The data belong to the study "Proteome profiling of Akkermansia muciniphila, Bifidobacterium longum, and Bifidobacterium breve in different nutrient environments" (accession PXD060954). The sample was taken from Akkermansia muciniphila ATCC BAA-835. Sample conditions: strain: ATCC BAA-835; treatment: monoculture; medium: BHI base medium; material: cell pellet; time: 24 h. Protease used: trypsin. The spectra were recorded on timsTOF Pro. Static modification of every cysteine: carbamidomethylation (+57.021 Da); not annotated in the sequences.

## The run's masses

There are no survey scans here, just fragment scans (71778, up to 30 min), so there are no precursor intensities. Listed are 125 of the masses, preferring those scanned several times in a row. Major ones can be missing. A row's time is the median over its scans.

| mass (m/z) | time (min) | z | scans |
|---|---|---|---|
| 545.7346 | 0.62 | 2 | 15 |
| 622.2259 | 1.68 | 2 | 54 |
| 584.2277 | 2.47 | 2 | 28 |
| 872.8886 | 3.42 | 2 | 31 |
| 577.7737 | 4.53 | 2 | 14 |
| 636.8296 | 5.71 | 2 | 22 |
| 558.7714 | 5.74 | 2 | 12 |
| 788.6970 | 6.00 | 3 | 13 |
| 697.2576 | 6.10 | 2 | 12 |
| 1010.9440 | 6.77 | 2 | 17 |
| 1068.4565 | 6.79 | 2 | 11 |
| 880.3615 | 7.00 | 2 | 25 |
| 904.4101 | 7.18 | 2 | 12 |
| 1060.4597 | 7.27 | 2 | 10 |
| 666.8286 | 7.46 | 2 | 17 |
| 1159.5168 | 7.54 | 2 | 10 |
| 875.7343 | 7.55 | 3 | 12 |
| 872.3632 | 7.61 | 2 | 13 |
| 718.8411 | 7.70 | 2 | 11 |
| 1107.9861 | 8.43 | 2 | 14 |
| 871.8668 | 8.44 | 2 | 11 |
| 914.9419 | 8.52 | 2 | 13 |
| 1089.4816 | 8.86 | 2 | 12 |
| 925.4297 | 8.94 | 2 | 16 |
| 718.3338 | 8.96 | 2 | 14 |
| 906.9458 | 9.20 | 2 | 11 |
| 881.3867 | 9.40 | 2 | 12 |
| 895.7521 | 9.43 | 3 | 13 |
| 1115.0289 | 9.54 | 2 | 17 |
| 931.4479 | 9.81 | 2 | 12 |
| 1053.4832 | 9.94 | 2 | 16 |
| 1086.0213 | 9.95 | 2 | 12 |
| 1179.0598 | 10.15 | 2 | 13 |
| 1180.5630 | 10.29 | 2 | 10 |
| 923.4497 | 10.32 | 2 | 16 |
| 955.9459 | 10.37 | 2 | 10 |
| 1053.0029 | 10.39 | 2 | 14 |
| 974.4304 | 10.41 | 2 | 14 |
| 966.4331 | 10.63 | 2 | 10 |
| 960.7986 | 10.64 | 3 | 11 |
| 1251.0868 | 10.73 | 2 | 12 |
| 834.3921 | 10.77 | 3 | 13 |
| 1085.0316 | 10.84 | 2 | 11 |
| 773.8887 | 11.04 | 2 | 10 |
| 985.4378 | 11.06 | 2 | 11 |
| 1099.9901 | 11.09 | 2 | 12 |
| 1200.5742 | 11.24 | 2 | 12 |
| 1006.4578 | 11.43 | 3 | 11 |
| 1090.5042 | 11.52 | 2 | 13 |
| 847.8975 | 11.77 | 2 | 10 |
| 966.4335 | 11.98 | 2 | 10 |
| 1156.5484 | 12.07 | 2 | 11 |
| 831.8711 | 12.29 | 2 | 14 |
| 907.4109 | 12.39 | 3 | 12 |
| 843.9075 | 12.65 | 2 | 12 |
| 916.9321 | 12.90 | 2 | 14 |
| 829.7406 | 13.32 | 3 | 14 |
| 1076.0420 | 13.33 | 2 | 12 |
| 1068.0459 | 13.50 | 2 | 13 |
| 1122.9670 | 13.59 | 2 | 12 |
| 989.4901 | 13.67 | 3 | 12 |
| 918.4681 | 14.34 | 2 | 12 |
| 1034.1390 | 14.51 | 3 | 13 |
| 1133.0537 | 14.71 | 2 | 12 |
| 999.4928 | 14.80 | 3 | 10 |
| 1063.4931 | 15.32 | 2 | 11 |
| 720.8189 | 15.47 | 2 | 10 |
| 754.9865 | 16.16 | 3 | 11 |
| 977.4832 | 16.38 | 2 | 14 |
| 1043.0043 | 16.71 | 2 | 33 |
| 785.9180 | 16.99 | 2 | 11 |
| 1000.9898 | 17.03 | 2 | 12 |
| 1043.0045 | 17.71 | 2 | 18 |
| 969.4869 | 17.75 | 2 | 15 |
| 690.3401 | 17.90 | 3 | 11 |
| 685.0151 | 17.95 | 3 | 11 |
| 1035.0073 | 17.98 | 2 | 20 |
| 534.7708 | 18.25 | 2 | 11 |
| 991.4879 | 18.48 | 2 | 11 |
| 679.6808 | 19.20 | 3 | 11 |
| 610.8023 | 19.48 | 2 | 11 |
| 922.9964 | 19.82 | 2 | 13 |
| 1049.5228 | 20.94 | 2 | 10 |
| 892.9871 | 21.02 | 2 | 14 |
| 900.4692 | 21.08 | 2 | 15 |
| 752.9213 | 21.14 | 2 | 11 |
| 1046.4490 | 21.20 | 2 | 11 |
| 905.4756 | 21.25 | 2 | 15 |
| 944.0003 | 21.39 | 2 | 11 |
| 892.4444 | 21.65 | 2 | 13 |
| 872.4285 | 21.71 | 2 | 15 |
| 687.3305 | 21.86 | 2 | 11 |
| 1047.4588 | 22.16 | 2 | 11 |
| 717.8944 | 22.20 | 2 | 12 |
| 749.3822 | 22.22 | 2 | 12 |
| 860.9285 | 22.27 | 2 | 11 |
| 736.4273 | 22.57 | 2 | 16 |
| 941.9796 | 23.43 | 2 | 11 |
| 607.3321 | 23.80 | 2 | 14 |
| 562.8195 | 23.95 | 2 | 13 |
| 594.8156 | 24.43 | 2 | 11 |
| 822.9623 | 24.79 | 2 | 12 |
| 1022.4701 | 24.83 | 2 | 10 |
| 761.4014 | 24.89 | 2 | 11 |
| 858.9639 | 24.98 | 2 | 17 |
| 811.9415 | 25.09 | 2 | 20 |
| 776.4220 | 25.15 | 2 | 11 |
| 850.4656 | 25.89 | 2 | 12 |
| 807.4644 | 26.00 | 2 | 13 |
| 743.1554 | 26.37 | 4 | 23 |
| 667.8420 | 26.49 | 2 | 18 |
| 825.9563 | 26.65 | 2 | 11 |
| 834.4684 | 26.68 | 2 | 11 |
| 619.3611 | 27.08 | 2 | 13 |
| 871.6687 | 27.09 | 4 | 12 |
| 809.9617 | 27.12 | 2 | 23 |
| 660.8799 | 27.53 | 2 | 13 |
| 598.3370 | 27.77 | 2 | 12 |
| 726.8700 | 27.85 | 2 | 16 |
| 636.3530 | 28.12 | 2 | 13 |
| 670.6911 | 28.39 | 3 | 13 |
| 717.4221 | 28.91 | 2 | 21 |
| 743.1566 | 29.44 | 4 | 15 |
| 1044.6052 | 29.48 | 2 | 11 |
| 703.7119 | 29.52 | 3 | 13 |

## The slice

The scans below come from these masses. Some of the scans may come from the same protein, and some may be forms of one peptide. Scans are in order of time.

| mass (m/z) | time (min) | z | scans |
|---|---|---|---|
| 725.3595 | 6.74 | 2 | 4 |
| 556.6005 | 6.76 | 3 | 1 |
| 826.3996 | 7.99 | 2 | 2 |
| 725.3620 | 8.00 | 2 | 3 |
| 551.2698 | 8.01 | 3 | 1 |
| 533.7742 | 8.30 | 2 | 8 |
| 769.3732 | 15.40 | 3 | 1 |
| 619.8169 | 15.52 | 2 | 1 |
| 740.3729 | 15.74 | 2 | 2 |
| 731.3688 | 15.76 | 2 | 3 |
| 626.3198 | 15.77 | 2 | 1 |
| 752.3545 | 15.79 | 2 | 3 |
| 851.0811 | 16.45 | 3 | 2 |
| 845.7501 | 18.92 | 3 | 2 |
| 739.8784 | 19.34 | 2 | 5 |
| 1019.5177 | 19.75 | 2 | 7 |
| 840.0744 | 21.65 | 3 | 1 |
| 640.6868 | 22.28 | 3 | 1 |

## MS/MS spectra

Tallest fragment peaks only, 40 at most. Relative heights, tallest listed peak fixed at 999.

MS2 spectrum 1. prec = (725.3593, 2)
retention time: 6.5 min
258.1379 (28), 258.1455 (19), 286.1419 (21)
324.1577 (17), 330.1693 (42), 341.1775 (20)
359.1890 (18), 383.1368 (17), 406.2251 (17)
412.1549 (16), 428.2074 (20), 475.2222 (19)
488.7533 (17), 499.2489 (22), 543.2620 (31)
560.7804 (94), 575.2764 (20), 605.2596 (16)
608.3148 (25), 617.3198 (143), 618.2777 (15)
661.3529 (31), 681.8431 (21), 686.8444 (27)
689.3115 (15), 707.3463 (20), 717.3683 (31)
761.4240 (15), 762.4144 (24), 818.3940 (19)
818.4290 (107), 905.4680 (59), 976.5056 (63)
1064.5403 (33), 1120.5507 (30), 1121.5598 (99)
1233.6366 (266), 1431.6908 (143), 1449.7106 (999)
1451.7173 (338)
What each peak is: 258.1455 internal-IGS, 330.1693 b3, 488.7533 y10 2+, 560.7804 y12 2+, 608.3148 y13-H2O 2+, 617.3198 y13 2+, 681.8431 y14 2+, 689.3115 b8, 761.4240 y7, 818.4290 y8, 905.4680 y9, 976.5056 y10, 1120.5507 y12, 1233.6366 y13, 1449.7106 precursor
Proposed peptide: SEIGSASGTSSNKPK [near certain, 99%]
Protein: Polysaccharide export protein (Amuc_2077, B2UPB5)

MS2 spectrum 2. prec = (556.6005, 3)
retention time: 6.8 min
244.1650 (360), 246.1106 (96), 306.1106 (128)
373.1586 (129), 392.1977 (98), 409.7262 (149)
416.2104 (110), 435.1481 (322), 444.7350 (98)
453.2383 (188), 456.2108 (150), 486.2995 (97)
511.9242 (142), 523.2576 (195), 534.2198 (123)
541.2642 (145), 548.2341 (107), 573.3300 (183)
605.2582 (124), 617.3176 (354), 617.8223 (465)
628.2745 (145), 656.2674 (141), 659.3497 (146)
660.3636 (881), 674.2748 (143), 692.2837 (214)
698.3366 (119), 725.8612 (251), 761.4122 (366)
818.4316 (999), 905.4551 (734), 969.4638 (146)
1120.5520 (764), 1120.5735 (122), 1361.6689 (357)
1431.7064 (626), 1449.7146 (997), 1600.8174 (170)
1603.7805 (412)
Against scan 1, the neutral mass is about 218.08 Da heavier. Recurring here: scan 1's y7, y8, y9, y12 and y13 2+. Moved by the same mass: that scan's b3 to 548.2341 (b5 here).
What each peak is: 244.1650 y2, 306.1106 b3, 409.7262 y8 2+, 435.1481 b4, 453.2383 y9 2+, 486.2995 y4, 523.2576 y11-H2O 2+, 548.2341 b5, 573.3300 y5, 605.2582 b6, 617.3176 y13 2+, 617.8223 y13 2+ isotope, 660.3636 y6, 674.2748 b7-H2O, 692.2837 b7, 761.4122 y7, 818.4316 y8, 905.4551 y9, 1120.5520 y12, 1431.7064 y15-H2O, 1449.7146 y15
Proposed peptide: AM[+15.9949]SEIGSASGTSSNKPK [near certain, 99%]
Protein: Polysaccharide export protein (Amuc_2077, B2UPB5)

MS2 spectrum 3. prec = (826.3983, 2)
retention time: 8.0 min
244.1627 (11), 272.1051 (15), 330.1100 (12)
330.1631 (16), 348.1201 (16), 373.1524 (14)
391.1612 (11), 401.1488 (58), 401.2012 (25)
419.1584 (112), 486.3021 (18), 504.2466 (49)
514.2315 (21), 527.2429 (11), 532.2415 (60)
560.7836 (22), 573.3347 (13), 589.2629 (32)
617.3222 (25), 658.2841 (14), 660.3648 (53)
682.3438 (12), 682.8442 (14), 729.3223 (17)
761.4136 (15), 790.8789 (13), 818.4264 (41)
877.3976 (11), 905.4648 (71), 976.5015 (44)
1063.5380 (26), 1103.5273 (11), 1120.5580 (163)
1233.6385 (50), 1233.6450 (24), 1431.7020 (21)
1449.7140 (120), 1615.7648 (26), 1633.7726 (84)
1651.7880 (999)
Compared with scan 2, this peptide measures about 16.00 Da lighter. Recurring here: scan 2's y5, y6, y7, y8, y9, y12, y13 2+ and y15. Shifted by that mass: that scan's b4 to 419.1584, b5 to 532.2415, b6 to 589.2629.
What each peak is: 244.1627 y2, 272.1051 b3-H2O, 330.1100 internal-MSE-H2O, 330.1631 internal-SEI, 348.1201 internal-MSE, 391.1612 a4, 401.1488 b4-H2O, 419.1584 b4, 486.3021 y4, 504.2466 a5, 514.2315 b5-H2O, 532.2415 b5, 560.7836 y12 2+, 573.3347 y5, 589.2629 b6, 617.3222 y13 2+, 658.2841 b7-H2O, 660.3648 y6, 729.3223 b8-H2O, 761.4136 y7, 790.8789 y16 2+, 818.4264 y8, 905.4648 y9, 976.5015 y10, 1063.5380 y11, 1103.5273 y12-NH3, 1120.5580 y12, 1233.6450 y13, 1431.7020 y15-H2O, 1449.7140 y15, 1651.7880 precursor
Proposed peptide: AMSEIGSASGTSSNKPK [near certain, 99%]
Protein: Polysaccharide export protein (Amuc_2077, B2UPB5)

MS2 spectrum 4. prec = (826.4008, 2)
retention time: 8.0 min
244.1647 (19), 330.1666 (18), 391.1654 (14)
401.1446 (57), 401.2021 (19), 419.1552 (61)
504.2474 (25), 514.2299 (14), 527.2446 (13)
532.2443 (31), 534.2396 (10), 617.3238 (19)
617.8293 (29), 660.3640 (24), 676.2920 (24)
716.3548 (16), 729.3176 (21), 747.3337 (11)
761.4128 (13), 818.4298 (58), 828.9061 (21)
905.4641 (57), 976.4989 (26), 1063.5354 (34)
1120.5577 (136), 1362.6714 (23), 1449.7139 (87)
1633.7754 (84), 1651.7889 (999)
The same precursor as scan 3 and at about the same time. The peaks in common include scan 3's y7, y8, y9, y10, y11, y12, y13 2+ and y15.
What each peak is: 244.1647 y2, 330.1666 internal-SEI, 391.1654 a4, 401.1446 b4-H2O, 401.2021 y8-NH3 2+, 419.1552 b4, 504.2474 a5, 514.2299 b5-H2O, 532.2443 b5, 617.3238 y13 2+, 660.3640 y6, 676.2920 b7, 716.3548 y15-H2O 2+, 729.3176 b8-H2O, 747.3337 b8, 761.4128 y7, 818.4298 y8, 905.4641 y9, 976.4989 y10, 1063.5354 y11, 1120.5577 y12, 1362.6714 y14, 1449.7139 y15, 1651.7889 precursor
Proposed peptide: AMSEIGSASGTSSNKPK [near certain, 99%]
Protein: Polysaccharide export protein (Amuc_2077, B2UPB5)

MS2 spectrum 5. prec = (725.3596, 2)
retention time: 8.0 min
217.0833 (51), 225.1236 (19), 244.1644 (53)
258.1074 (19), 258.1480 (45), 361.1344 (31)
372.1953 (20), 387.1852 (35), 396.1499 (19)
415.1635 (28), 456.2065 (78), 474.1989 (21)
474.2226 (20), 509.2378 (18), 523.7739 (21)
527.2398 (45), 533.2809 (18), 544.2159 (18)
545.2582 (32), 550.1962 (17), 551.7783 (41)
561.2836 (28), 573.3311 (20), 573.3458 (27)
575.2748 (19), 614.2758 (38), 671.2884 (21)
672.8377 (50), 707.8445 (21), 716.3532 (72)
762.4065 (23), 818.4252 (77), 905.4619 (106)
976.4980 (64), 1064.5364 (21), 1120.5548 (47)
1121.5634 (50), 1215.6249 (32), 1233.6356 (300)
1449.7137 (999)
The same precursor as scan 1, but 2 min later. Recurring here: that scan's y8, y9, y10, y12 and y13.
What each peak is: 217.0833 b2, 244.1644 y2, 387.1852 b4, 456.2065 b5-H2O, 474.2226 b5, 527.2398 b6-H2O, 545.2582 b6, 551.7783 y12-H2O 2+, 573.3311 y5, 614.2758 b7-H2O, 671.2884 b8-H2O, 672.8377 y14-H2O 2+, 716.3532 precursor-H2O 2+, 818.4252 y8, 905.4619 y9, 976.4980 y10, 1120.5548 y12, 1121.5634 y12 isotope, 1215.6249 y13-H2O, 1233.6356 y13, 1449.7137 precursor
Proposed peptide: SEIGSASGTSSNKPK [near certain, 99%]
Protein: Polysaccharide export protein (Amuc_2077, B2UPB5)

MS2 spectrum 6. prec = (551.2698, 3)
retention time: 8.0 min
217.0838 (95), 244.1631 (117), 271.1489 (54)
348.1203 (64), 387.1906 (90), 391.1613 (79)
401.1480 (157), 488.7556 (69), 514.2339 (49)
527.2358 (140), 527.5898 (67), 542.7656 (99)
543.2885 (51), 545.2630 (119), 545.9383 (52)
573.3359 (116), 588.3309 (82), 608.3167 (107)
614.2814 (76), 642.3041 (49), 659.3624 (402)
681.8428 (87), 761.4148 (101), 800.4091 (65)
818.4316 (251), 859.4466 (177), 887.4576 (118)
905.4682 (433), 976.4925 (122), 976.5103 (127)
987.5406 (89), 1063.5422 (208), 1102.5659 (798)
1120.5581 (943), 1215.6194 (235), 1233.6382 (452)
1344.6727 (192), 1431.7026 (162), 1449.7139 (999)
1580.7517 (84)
Same neutral mass as scan 4, at another charge and at about the same time. Shared peaks include that scan's y2, y7, y8, y9, y10, y11, y12 and y15.
What each peak is: 244.1631 y2, 348.1203 internal-MSE, 401.1480 b4-H2O, 488.7556 y10 2+, 514.2339 b5-H2O, 527.5898 y16 3+, 545.2630 precursor-H2O 3+, 573.3359 y5, 608.3167 y13-H2O 2+, 681.8428 y14 2+, 761.4148 y7, 818.4316 y8, 887.4576 y9-H2O, 905.4682 y9, 976.5103 y10, 1063.5422 y11, 1120.5581 y12, 1215.6194 y13-H2O, 1233.6382 y13, 1344.6727 y14-H2O, 1431.7026 y15-H2O, 1449.7139 y15, 1580.7517 y16
Proposed peptide: AMSEIGSASGTSSNKPK [near certain, 99%]
Protein: Polysaccharide export protein (Amuc_2077, B2UPB5)

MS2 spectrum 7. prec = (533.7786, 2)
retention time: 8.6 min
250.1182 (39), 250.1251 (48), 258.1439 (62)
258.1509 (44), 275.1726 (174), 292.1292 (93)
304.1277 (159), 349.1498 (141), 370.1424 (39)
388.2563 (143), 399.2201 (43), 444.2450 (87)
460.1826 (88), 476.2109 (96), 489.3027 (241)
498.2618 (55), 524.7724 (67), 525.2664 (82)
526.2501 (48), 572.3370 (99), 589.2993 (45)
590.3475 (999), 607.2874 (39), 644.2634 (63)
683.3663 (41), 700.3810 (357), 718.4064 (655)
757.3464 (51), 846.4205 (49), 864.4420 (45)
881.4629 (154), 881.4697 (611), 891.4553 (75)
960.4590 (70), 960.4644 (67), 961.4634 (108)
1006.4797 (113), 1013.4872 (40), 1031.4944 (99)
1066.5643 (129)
What each peak is: 258.1439 y2-NH3, 275.1726 y2, 292.1292 internal-YQ, 349.1498 b3, 388.2563 y3, 444.2450 internal-QTTI, 460.1826 b4-NH3, 489.3027 y4, 498.2618 y8 2+, 524.7724 precursor-H2O 2+, 525.2664 precursor-NH3 2+, 572.3370 y5-H2O, 590.3475 y5, 718.4064 y6, 864.4420 y7-NH3, 881.4697 y7
Proposed peptide: ANYQTTIQK [near certain, 99%]
Protein: Polysaccharide export protein (Amuc_2077, B2UPB5)

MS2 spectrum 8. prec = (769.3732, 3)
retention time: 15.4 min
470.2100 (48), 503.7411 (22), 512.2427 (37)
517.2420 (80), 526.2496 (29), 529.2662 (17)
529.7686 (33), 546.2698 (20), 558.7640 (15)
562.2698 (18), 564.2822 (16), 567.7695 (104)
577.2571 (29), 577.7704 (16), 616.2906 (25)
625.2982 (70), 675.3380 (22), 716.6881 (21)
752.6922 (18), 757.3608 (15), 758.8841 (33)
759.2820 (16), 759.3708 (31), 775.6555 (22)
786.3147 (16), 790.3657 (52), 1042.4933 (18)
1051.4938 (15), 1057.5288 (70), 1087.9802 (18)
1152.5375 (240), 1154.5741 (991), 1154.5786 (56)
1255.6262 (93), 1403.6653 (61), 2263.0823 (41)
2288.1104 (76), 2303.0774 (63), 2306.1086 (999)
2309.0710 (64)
What each peak is: 517.2420 b10-H2O 2+, 526.2496 b10 2+, 529.2662 y10 2+, 567.7695 b11-H2O 2+, 616.2906 b12-H2O 2+, 625.2982 b12 2+, 675.3380 y6, 716.6881 y20 3+, 758.8841 b15 2+, 790.3657 y7, 1051.4938 b10, 1057.5288 y10, 1152.5375 b11, 1154.5786 y11, 1255.6262 y12, 1403.6653 b14, 2306.1086 precursor
Proposed peptide: GTAEAHHFSITPPGIDAESVNR [very likely, 90%]
Protein: Uncharacterized protein (Amuc_1071, B2UR12)

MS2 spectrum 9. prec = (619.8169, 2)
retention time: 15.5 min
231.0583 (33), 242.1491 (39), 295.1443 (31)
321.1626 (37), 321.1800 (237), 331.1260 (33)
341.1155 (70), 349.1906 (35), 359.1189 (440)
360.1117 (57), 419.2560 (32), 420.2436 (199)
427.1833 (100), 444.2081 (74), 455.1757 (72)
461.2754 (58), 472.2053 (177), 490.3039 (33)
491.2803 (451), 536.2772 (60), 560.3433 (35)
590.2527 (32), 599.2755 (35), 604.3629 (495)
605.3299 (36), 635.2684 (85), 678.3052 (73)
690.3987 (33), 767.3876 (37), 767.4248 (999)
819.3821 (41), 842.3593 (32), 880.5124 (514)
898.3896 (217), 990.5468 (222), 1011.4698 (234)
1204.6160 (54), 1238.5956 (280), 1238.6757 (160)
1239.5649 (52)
What each peak is: 231.0583 b2, 242.1491 internal-QL, 321.1800 y3, 331.1260 a3, 359.1189 b3, 420.2436 y4, 444.2081 a4, 455.1757 b4-NH3, 461.2754 internal-LYIA, 472.2053 b4, 491.2803 y5, 604.3629 y6, 635.2684 b5, 767.4248 y7, 819.3821 b7, 880.5124 y8, 990.5468 y9-H2O
Proposed peptide: DDQLYIAVSSK [near certain, 99%]
Protein: Polysaccharide export protein (Amuc_2077, B2UPB5)

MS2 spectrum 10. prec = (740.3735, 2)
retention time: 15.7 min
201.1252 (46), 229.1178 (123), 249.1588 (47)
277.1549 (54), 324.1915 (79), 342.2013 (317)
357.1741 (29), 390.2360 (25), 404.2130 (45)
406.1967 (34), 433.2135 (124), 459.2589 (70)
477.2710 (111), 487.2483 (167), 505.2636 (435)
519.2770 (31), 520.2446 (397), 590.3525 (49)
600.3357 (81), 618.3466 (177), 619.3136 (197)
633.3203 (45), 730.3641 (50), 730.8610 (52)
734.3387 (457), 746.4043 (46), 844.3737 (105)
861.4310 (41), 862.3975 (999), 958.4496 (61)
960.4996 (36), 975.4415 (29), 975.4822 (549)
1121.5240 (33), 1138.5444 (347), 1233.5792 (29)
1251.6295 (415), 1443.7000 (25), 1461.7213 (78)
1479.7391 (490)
What each peak is: 201.1252 a2, 229.1178 b2, 249.1588 internal-LY-CO, 277.1549 internal-LY, 324.1915 b3-H2O, 342.2013 b3, 357.1741 internal-IQD, 390.2360 internal-LYI, 433.2135 y4, 477.2710 a4, 487.2483 b4-H2O, 505.2636 b4, 520.2446 y5, 590.3525 a5, 600.3357 b5-H2O, 618.3466 b5, 619.3136 y6, 734.3387 y7, 746.4043 b6, 861.4310 b7, 862.3975 y8, 958.4496 y9-NH3, 960.4996 b8, 975.4822 y9, 1121.5240 y10-NH3, 1138.5444 y10, 1251.6295 y11, 1479.7391 precursor
Proposed peptide: EVLYIQDVSGNSR [near certain, 99%]
Protein: Polysaccharide export protein (Amuc_2077, B2UPB5)

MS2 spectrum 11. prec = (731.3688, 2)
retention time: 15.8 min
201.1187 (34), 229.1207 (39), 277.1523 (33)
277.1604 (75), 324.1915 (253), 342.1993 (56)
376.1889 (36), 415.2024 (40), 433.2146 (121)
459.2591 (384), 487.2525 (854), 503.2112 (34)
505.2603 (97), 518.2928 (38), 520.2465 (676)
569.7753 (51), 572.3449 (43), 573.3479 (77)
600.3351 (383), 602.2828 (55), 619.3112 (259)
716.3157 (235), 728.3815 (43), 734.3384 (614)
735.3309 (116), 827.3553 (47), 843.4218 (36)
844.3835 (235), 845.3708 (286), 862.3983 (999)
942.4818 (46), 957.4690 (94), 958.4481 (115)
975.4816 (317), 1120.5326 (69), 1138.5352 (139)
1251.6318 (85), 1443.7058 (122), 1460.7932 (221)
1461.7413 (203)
Against scan 10, the neutral mass is about 18.01 Da lighter. Shared peaks include scan 10's y4, y5, y6, y7, y8, y9, y10 and y11. Shifted by that mass: scan 10's b3 to 324.1915, b4 to 487.2525, b5 to 600.3351, b7 to 843.4218, b8 to 942.4818.
What each peak is: 277.1523 internal-LY, 324.1915 b3, 376.1889 y3, 415.2024 y4-H2O, 433.2146 y4, 459.2591 a4, 487.2525 b4, 503.2112 y5-NH3, 518.2928 internal-LYIQ, 520.2465 y5, 569.7753 y10 2+, 572.3449 a5, 600.3351 b5, 602.2828 y6-NH3, 619.3112 y6, 734.3384 y7, 843.4218 b7, 844.3835 y8-H2O, 845.3708 y8-NH3, 862.3983 y8, 942.4818 b8, 957.4690 y9-H2O, 958.4481 y9-NH3, 975.4816 y9, 1120.5326 y10-H2O, 1138.5352 y10, 1251.6318 y11
Proposed peptide: [-18.0106]-EVLYIQDVSGNSR [likely, 75%]
Protein: Polysaccharide export protein (Amuc_2077, B2UPB5), if the peptide is right

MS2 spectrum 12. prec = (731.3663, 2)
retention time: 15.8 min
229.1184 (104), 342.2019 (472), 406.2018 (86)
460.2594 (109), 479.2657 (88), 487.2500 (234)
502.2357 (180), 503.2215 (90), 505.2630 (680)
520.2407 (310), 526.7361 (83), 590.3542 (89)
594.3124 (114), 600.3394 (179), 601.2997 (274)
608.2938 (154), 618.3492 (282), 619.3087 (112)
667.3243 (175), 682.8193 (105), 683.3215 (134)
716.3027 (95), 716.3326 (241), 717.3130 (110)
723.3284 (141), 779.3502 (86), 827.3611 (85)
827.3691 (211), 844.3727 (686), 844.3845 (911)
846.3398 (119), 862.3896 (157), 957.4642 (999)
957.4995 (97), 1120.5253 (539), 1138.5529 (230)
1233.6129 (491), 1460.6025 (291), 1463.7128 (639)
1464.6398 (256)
What each peak is: none made
Proposed peptide: no confident match

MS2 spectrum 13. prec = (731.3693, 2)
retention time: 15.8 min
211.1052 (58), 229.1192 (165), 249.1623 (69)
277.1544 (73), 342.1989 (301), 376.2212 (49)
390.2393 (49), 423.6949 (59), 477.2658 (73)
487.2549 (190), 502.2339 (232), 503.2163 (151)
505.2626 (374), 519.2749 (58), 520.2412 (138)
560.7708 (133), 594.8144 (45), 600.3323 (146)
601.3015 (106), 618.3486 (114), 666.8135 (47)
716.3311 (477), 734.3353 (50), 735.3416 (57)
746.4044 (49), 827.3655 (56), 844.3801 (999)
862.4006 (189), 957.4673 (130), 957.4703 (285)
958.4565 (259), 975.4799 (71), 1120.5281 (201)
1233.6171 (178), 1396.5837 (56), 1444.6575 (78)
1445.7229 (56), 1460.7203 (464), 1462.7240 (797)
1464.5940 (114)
What each peak is: 211.1052 b2-H2O, 229.1192 b2, 277.1544 internal-LY, 342.1989 b3, 376.2212 internal-VLY, 390.2393 internal-LYI, 477.2658 a4, 487.2549 b4-H2O, 502.2339 y5, 505.2626 b4, 520.2412 internal-YIQD, 560.7708 y10 2+, 600.3323 b5-H2O, 601.3015 y6, 618.3486 b5, 716.3311 y7, 746.4044 b6, 827.3655 y8-NH3, 844.3801 y8, 957.4703 y9, 1120.5281 y10, 1233.6171 y11
Proposed peptide: EVLYIQDVSGNS[-18.0106]R [long shot, 35%]; EVLYIQDVS[-18.0106]GNSR [long shot, 35%]; EVLYIQD[-18.0106]VSGNSR [long shot, 10%]
Protein: Polysaccharide export protein (Amuc_2077, B2UPB5)

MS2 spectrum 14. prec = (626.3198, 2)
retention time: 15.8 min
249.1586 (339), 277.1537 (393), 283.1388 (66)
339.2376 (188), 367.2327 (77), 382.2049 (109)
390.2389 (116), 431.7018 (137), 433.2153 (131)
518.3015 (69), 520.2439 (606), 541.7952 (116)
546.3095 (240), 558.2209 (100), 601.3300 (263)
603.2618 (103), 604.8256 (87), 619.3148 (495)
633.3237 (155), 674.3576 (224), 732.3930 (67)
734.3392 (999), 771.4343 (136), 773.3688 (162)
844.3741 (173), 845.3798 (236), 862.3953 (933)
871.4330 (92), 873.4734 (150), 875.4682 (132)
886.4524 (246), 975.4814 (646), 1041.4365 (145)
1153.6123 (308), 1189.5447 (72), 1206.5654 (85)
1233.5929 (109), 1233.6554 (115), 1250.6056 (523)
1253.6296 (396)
Relative to scan 10, this peptide measures about 228.11 Da lighter. Shared peaks include that scan's y4, y5, y6, y7, y8 and y9. Moved by the same mass: scan 10's b4 to 277.1537 (b2 here), b5 to 390.2389 (b3 here), b6 to 518.3015 (b4 here), b7 to 633.3237 (b5 here), b8 to 732.3930 (b6 here).
What each peak is: 249.1586 a2, 277.1537 b2, 390.2389 b3, 431.7018 y8 2+, 433.2153 y4, 518.3015 b4, 520.2439 y5, 619.3148 y6, 633.3237 b5, 732.3930 b6, 734.3392 y7, 844.3741 y8-H2O, 845.3798 y8-NH3, 862.3953 y8, 975.4814 y9
Proposed peptide: LYIQDVSGNSR [near certain, 99%]
Protein: Polysaccharide export protein (Amuc_2077, B2UPB5)

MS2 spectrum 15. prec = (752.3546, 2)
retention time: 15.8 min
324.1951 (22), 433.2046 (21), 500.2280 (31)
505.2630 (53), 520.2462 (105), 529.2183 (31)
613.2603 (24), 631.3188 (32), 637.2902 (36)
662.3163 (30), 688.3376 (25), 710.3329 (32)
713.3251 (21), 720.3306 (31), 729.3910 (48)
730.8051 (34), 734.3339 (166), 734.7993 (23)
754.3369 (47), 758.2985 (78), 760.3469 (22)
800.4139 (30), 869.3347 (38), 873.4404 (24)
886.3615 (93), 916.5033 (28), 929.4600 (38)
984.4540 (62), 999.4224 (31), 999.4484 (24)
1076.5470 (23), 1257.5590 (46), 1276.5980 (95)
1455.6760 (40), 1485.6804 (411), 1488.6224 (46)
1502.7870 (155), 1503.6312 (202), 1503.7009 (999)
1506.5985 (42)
What each peak is: 324.1951 b3-H2O, 500.2280 y9 2+, 505.2630 b4, 520.2462 y5, 729.3910 b6-NH3, 758.2985 y7, 869.3347 y8-NH3, 886.3615 y8, 984.4540 b8, 999.4484 y9, 1257.5590 y11-H2O, 1503.7009 precursor
Proposed peptide: EVLYIQDVSGNSR with an aluminium ion in place of three protons (+23.958 Da); the site is not settled [toss-up, 40%]
Protein: Polysaccharide export protein (Amuc_2077, B2UPB5), if the peptide is right

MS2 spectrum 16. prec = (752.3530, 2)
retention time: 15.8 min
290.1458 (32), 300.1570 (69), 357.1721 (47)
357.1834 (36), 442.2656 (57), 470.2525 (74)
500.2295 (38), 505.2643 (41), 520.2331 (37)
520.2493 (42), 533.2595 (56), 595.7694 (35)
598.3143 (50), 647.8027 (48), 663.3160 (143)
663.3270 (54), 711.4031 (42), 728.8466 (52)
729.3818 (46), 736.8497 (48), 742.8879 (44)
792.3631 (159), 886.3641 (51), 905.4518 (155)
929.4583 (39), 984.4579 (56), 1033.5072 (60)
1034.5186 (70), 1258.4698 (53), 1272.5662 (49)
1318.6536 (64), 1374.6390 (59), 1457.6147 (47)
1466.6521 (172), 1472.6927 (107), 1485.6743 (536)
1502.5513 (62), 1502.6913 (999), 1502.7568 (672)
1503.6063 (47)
What each peak is: 500.2295 y9 2+, 505.2643 b4, 520.2493 y5, 729.3818 b6-NH3, 886.3641 y8, 984.4579 b8, 1374.6390 y12
Proposed peptide: EVLYIQDVSGNSR with an aluminium ion in place of three protons (+23.958 Da); the site is not settled [long shot, 30%]
Protein: Polysaccharide export protein (Amuc_2077, B2UPB5), if the peptide is right

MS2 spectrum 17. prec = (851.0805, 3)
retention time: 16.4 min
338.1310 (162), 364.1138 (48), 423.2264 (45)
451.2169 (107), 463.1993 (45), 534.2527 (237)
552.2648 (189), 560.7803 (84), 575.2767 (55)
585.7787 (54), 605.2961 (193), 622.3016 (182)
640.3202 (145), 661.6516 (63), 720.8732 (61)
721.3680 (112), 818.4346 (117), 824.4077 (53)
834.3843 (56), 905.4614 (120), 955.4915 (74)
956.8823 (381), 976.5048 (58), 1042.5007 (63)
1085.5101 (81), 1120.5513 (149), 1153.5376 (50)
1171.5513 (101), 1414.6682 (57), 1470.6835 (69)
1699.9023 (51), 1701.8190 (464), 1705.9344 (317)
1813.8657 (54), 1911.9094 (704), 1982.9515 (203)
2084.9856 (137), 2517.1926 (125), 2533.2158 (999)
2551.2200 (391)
Compared with scan 2, this peptide measures about 883.44 Da heavier. Shared peaks include that scan's y8, y9 and y12.
What each peak is: 338.1310 b3-NH3, 364.1138 internal-M[+15.9949]SE, 451.2169 b4-NH3, 463.1993 internal-PFAM[+15.9949], 552.2648 b5-NH3, 560.7803 y12 2+, 640.3202 b6, 818.4346 y8, 834.3843 y17 2+, 905.4614 y9, 955.4915 b9, 976.5048 y10, 1042.5007 y21 2+, 1085.5101 b10-NH3, 1120.5513 y12, 1171.5513 b11-H2O, 1414.6682 b13-NH3, 1470.6835 b14-H2O, 1911.9094 y19, 1982.9515 y20, 2551.2200 precursor
Proposed peptide: QPELTAPFAM[+15.9949]SEIGSASGTSSNKPK [very likely, 90%]
Protein: Polysaccharide export protein (Amuc_2077, B2UPB5)

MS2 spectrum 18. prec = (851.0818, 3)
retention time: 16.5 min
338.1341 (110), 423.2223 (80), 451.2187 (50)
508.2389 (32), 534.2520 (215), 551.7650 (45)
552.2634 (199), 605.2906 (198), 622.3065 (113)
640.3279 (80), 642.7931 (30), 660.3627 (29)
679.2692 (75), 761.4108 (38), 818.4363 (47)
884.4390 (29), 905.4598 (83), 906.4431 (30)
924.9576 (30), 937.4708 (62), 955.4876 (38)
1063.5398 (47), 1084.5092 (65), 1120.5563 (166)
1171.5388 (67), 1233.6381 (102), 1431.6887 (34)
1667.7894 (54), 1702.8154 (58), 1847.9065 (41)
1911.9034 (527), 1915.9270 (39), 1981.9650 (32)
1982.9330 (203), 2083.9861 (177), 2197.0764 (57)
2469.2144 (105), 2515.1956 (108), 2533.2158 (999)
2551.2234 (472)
Same precursor as scan 17 and at about the same time. The peaks in common include scan 17's b6, b9, y8, y9, y12, y19 and y20.
What each peak is: 338.1341 b3-NH3, 451.2187 b4-NH3, 552.2634 b5-NH3, 640.3279 b6, 660.3627 y6, 679.2692 internal-PFAM[+15.9949]SE, 761.4108 y7, 818.4363 y8, 884.4390 b8, 905.4598 y9, 937.4708 b9-H2O, 955.4876 b9, 1063.5398 y11, 1084.5092 b10-H2O, 1120.5563 y12, 1171.5388 b11-H2O, 1233.6381 y13, 1431.6887 b13, 1667.7894 y17, 1847.9065 y19-CH4SO, 1911.9034 y19, 1982.9330 y20, 2083.9861 y21, 2197.0764 y22, 2551.2234 precursor
Proposed peptide: QPELTAPFAM[+15.9949]SEIGSASGTSSNKPK [near certain, 99%]
Protein: Polysaccharide export protein (Amuc_2077, B2UPB5)

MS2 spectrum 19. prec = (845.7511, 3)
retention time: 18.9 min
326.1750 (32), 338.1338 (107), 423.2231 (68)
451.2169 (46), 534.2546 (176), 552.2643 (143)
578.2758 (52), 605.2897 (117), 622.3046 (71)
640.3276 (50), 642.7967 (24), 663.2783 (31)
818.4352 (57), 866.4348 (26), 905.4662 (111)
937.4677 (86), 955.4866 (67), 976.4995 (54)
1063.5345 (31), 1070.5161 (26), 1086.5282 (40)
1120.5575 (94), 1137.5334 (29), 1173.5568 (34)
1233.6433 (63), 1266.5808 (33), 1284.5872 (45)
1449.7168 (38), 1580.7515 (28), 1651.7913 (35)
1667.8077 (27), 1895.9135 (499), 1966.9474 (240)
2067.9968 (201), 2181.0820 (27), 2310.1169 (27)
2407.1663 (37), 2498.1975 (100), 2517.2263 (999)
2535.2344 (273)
Against scan 17, this peptide measures about 15.99 Da lighter. Recurring here: that scan's b6, b9, y8, y9, y10 and y12. Moved by the same mass: that scan's y19 to 1895.9135, y20 to 1966.9474.
What each peak is: 338.1338 b3-NH3, 451.2169 b4-NH3, 552.2643 b5-NH3, 640.3276 b6, 663.2783 internal-PFAMSE, 818.4352 y8, 866.4348 b8-H2O, 905.4662 y9, 937.4677 b9-H2O, 955.4866 b9, 976.4995 y10, 1063.5345 y11, 1086.5282 b10, 1120.5575 y12, 1137.5334 b23-H2O 2+, 1173.5568 b11, 1233.6433 y13, 1284.5872 b12-H2O, 1449.7168 y15, 1580.7515 y16, 1651.7913 y17, 1895.9135 y19, 1966.9474 y20, 2067.9968 y21, 2181.0820 y22, 2310.1169 y23, 2407.1663 y24, 2535.2344 precursor
Proposed peptide: QPELTAPFAMSEIGSASGTSSNKPK [near certain, 99%]
Protein: Polysaccharide export protein (Amuc_2077, B2UPB5)

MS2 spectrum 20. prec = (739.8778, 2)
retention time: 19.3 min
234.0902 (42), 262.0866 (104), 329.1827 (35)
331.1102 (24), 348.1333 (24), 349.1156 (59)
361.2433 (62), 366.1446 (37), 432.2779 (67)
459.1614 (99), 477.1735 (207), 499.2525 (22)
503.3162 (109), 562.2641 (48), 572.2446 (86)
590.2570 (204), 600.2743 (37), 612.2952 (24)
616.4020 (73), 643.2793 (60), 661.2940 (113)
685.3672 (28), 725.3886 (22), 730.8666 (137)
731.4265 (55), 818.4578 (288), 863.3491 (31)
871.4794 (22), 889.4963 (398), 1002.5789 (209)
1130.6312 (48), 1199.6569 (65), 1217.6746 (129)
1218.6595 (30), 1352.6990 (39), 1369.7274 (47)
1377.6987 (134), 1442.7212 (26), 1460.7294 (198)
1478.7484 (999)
What each peak is: 234.0902 a2, 262.0866 b2, 329.1827 internal-SQL, 349.1156 b3, 361.2433 y3, 432.2779 y4, 459.1614 b4-H2O, 477.1735 b4, 503.3162 y5, 562.2641 a5, 572.2446 b5-H2O, 590.2570 b5, 616.4020 y6, 643.2793 b6-H2O, 661.2940 b6, 730.8666 precursor-H2O 2+, 731.4265 y7, 818.4578 y8, 863.3491 b8, 871.4794 y9-H2O, 889.4963 y9, 1002.5789 y10, 1130.6312 y11, 1199.6569 y12-H2O, 1217.6746 y12, 1377.6987 y13, 1478.7484 precursor
Proposed peptide: TCSQLASDIAATLK [near certain, 99%]
Protein: Polysaccharide export protein (Amuc_2077, B2UPB5)

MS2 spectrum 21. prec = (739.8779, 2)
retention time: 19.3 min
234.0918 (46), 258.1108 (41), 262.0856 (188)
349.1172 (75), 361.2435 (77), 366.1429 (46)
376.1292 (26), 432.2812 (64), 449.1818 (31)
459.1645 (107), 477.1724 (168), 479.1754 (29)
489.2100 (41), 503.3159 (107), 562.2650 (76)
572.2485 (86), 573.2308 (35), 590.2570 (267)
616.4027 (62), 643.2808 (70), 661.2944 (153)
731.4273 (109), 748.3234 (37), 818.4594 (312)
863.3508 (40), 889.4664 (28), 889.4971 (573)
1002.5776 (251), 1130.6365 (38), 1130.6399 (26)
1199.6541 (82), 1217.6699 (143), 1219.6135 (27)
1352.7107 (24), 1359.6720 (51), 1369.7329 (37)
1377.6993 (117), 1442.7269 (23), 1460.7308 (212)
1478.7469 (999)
The same precursor as scan 20 and at about the same time. Shared peaks include scan 20's y6, y7, y8, y9, y10, y11, y12 and y13.
What each peak is: 234.0918 a2, 262.0856 b2, 349.1172 b3, 361.2435 y3, 376.1292 internal-CSQ, 432.2812 y4, 449.1818 a4, 459.1645 b4-H2O, 477.1724 b4, 489.2100 internal-CSQL, 503.3159 y5, 562.2650 a5, 572.2485 b5-H2O, 573.2308 b5-NH3, 590.2570 b5, 616.4027 y6, 643.2808 b6-H2O, 661.2944 b6, 731.4273 y7, 748.3234 b7, 818.4594 y8, 863.3508 b8, 889.4971 y9, 1002.5776 y10, 1130.6399 y11, 1199.6541 y12-H2O, 1217.6699 y12, 1359.6720 y13-H2O, 1377.6993 y13, 1478.7469 precursor
Proposed peptide: TCSQLASDIAATLK [near certain, 99%]
Protein: Polysaccharide export protein (Amuc_2077, B2UPB5)

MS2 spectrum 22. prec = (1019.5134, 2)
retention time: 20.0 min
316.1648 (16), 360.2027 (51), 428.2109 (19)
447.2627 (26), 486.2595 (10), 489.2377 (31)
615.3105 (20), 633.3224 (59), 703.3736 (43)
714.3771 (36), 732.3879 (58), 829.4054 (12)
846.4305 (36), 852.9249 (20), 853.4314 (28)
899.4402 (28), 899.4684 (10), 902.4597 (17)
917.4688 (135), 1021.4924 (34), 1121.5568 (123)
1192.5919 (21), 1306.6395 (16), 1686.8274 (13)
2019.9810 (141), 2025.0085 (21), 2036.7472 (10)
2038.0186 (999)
What each peak is: 316.1648 b3-H2O, 360.2027 y3, 428.2109 internal-IEGQ, 447.2627 b4, 489.2377 y4, 615.3105 b6-H2O, 633.3224 b6, 703.3736 y6, 714.3771 b7-H2O, 732.3879 b7, 829.4054 b8-NH3, 846.4305 b8, 852.9249 y16 2+, 853.4314 y16 2+ isotope, 899.4684 b9-H2O, 902.4597 y17 2+, 917.4688 b9, 1121.5568 y10, 1192.5919 y11, 1306.6395 y12, 1686.8274 y16-H2O, 2038.0186 precursor
Proposed peptide: FSVLGEVNAPGTYTIEGQR [near certain, 99%]
Protein: Polysaccharide export protein (Amuc_2077, B2UPB5)

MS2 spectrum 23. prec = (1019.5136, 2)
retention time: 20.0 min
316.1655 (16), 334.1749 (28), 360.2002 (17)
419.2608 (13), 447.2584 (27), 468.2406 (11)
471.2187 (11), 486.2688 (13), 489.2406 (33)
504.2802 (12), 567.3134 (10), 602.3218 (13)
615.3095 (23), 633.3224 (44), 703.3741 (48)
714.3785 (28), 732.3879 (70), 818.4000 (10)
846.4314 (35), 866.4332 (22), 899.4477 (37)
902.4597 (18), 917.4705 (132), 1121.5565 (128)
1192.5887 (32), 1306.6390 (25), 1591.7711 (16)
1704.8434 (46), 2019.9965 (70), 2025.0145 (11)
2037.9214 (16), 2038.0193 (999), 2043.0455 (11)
The same precursor as scan 22 and at about the same time. The peaks in common include scan 22's b9, y3, y4, y6, y10, y11, y12 and y17 2+.
What each peak is: 316.1655 b3-H2O, 334.1749 b3, 360.2002 y3, 419.2608 a4, 447.2584 b4, 486.2688 b5-H2O, 489.2406 y4, 504.2802 b5, 602.3218 y5, 615.3095 b6-H2O, 633.3224 b6, 703.3741 y6, 714.3785 b7-H2O, 732.3879 b7, 846.4314 b8, 866.4332 y7, 899.4477 b9-H2O, 902.4597 y17 2+, 917.4705 b9, 1121.5565 y10, 1192.5887 y11, 1306.6390 y12, 1591.7711 y15, 1704.8434 y16, 2038.0193 precursor
Proposed peptide: FSVLGEVNAPGTYTIEGQR [near certain, 99%]
Protein: Polysaccharide export protein (Amuc_2077, B2UPB5)

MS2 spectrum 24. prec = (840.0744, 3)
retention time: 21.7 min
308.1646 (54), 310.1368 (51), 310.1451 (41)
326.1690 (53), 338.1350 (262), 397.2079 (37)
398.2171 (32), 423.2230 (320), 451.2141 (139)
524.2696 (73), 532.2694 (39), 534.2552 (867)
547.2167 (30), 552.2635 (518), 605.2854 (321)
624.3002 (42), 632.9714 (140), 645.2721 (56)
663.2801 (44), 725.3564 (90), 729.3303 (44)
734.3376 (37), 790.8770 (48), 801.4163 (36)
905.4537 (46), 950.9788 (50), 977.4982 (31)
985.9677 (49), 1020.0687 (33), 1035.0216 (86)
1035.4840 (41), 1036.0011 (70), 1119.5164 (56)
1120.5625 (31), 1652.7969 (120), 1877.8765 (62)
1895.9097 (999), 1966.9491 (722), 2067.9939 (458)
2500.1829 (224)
Compared with scan 19, the neutral mass is about 17.03 Da lighter. Shared peaks include that scan's y9, y12, y19, y20 and y21.
What each peak is: 310.1368 a3, 338.1350 b3, 423.2230 a4, 451.2141 b4, 524.2696 a5, 532.2694 y11 2+, 534.2552 b5-H2O, 552.2635 b5, 605.2854 b6-H2O, 663.2801 internal-PFAMSE, 725.3564 y15 2+, 790.8770 y16 2+, 801.4163 y8-NH3, 905.4537 y9, 1120.5625 y12, 1877.8765 y19-H2O, 1895.9097 y19, 1966.9491 y20, 2067.9939 y21
Proposed peptide: [-17.0265]-QPELTAPFAMSEIGSASGTSSNKPK [very likely, 90%]
Protein: Polysaccharide export protein (Amuc_2077, B2UPB5)

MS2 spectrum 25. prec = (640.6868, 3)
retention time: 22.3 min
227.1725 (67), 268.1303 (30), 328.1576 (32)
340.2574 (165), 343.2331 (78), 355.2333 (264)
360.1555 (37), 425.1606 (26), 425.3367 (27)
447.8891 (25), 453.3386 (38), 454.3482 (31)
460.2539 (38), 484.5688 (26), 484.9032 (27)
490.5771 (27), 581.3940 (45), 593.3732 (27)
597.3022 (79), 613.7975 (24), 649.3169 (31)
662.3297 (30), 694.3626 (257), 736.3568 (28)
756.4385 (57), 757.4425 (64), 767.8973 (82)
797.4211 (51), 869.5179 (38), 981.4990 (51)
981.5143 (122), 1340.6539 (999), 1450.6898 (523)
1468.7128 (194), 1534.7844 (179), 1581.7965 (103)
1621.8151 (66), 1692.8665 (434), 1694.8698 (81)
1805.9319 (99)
What each peak is: 227.1725 b2, 343.2331 y3, 593.3732 y5, 694.3626 y11 2+, 756.4385 y6, 757.4425 y6 isotope, 767.8973 y12 2+, 869.5179 y7, 1534.7844 y12, 1621.8151 y13, 1692.8665 y14, 1805.9319 y15
Proposed peptide: LLASFPEEYLYLHPVK isolated at M+1 [very likely, 90%]
Protein: Uncharacterized protein (Amuc_1071, B2UR12)

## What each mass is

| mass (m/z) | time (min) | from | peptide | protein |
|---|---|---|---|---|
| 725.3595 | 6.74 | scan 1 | SEIGSASGTSSNKPK | Polysaccharide export protein (B2UPB5) |
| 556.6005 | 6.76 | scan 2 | AM[+15.9949]SEIGSASGTSSNKPK | Polysaccharide export protein (B2UPB5) |
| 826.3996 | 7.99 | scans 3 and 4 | AMSEIGSASGTSSNKPK | Polysaccharide export protein (B2UPB5) |
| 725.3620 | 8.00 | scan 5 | SEIGSASGTSSNKPK | Polysaccharide export protein (B2UPB5) |
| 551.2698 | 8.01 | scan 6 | AMSEIGSASGTSSNKPK | Polysaccharide export protein (B2UPB5) |
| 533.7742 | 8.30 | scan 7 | ANYQTTIQK | Polysaccharide export protein (B2UPB5) |
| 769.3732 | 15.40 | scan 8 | GTAEAHHFSITPPGIDAESVNR | Uncharacterized protein (B2UR12) |
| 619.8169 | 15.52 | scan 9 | DDQLYIAVSSK | Polysaccharide export protein (B2UPB5) |
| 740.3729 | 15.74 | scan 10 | EVLYIQDVSGNSR | Polysaccharide export protein (B2UPB5) |
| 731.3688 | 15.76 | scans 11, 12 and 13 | [-18.0106]-EVLYIQDVSGNSR (uncertain) | Polysaccharide export protein (B2UPB5), if the peptide is right |
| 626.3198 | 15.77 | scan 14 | LYIQDVSGNSR | Polysaccharide export protein (B2UPB5) |
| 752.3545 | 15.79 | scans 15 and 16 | EVLYIQDVSGNSR with an aluminium ion in place of three protons (+23.958 Da); the site is not settled (only a guess) | Polysaccharide export protein (B2UPB5), if the peptide is right |
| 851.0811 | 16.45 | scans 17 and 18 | QPELTAPFAM[+15.9949]SEIGSASGTSSNKPK | Polysaccharide export protein (B2UPB5) |
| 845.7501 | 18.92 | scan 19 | QPELTAPFAMSEIGSASGTSSNKPK | Polysaccharide export protein (B2UPB5) |
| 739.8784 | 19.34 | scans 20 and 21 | TCSQLASDIAATLK | Polysaccharide export protein (B2UPB5) |
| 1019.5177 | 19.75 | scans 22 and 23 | FSVLGEVNAPGTYTIEGQR | Polysaccharide export protein (B2UPB5) |
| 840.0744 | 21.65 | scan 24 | [-17.0265]-QPELTAPFAMSEIGSASGTSSNKPK | Polysaccharide export protein (B2UPB5) |
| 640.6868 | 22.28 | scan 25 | LLASFPEEYLYLHPVK isolated at M+1 | Uncharacterized protein (B2UR12) |

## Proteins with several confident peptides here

- Scans 1, 2, 3, 4, 5, 6, 7, 9, 10, 13, 14, 17, 18, 19, 20, 21, 22, 23 and 24: 9 peptides of Polysaccharide export protein (Amuc_2077, B2UPB5). These scans cover residues 31-43, 48-92, 116-129 and 148-166 of its 260 residues. Scans 11, 15 and 16 may belong here too.
- Scans 8 and 25: 2 peptides of Uncharacterized protein (Amuc_1071, B2UR12). These scans cover residues 125-146 and 306-321 of its 327 residues.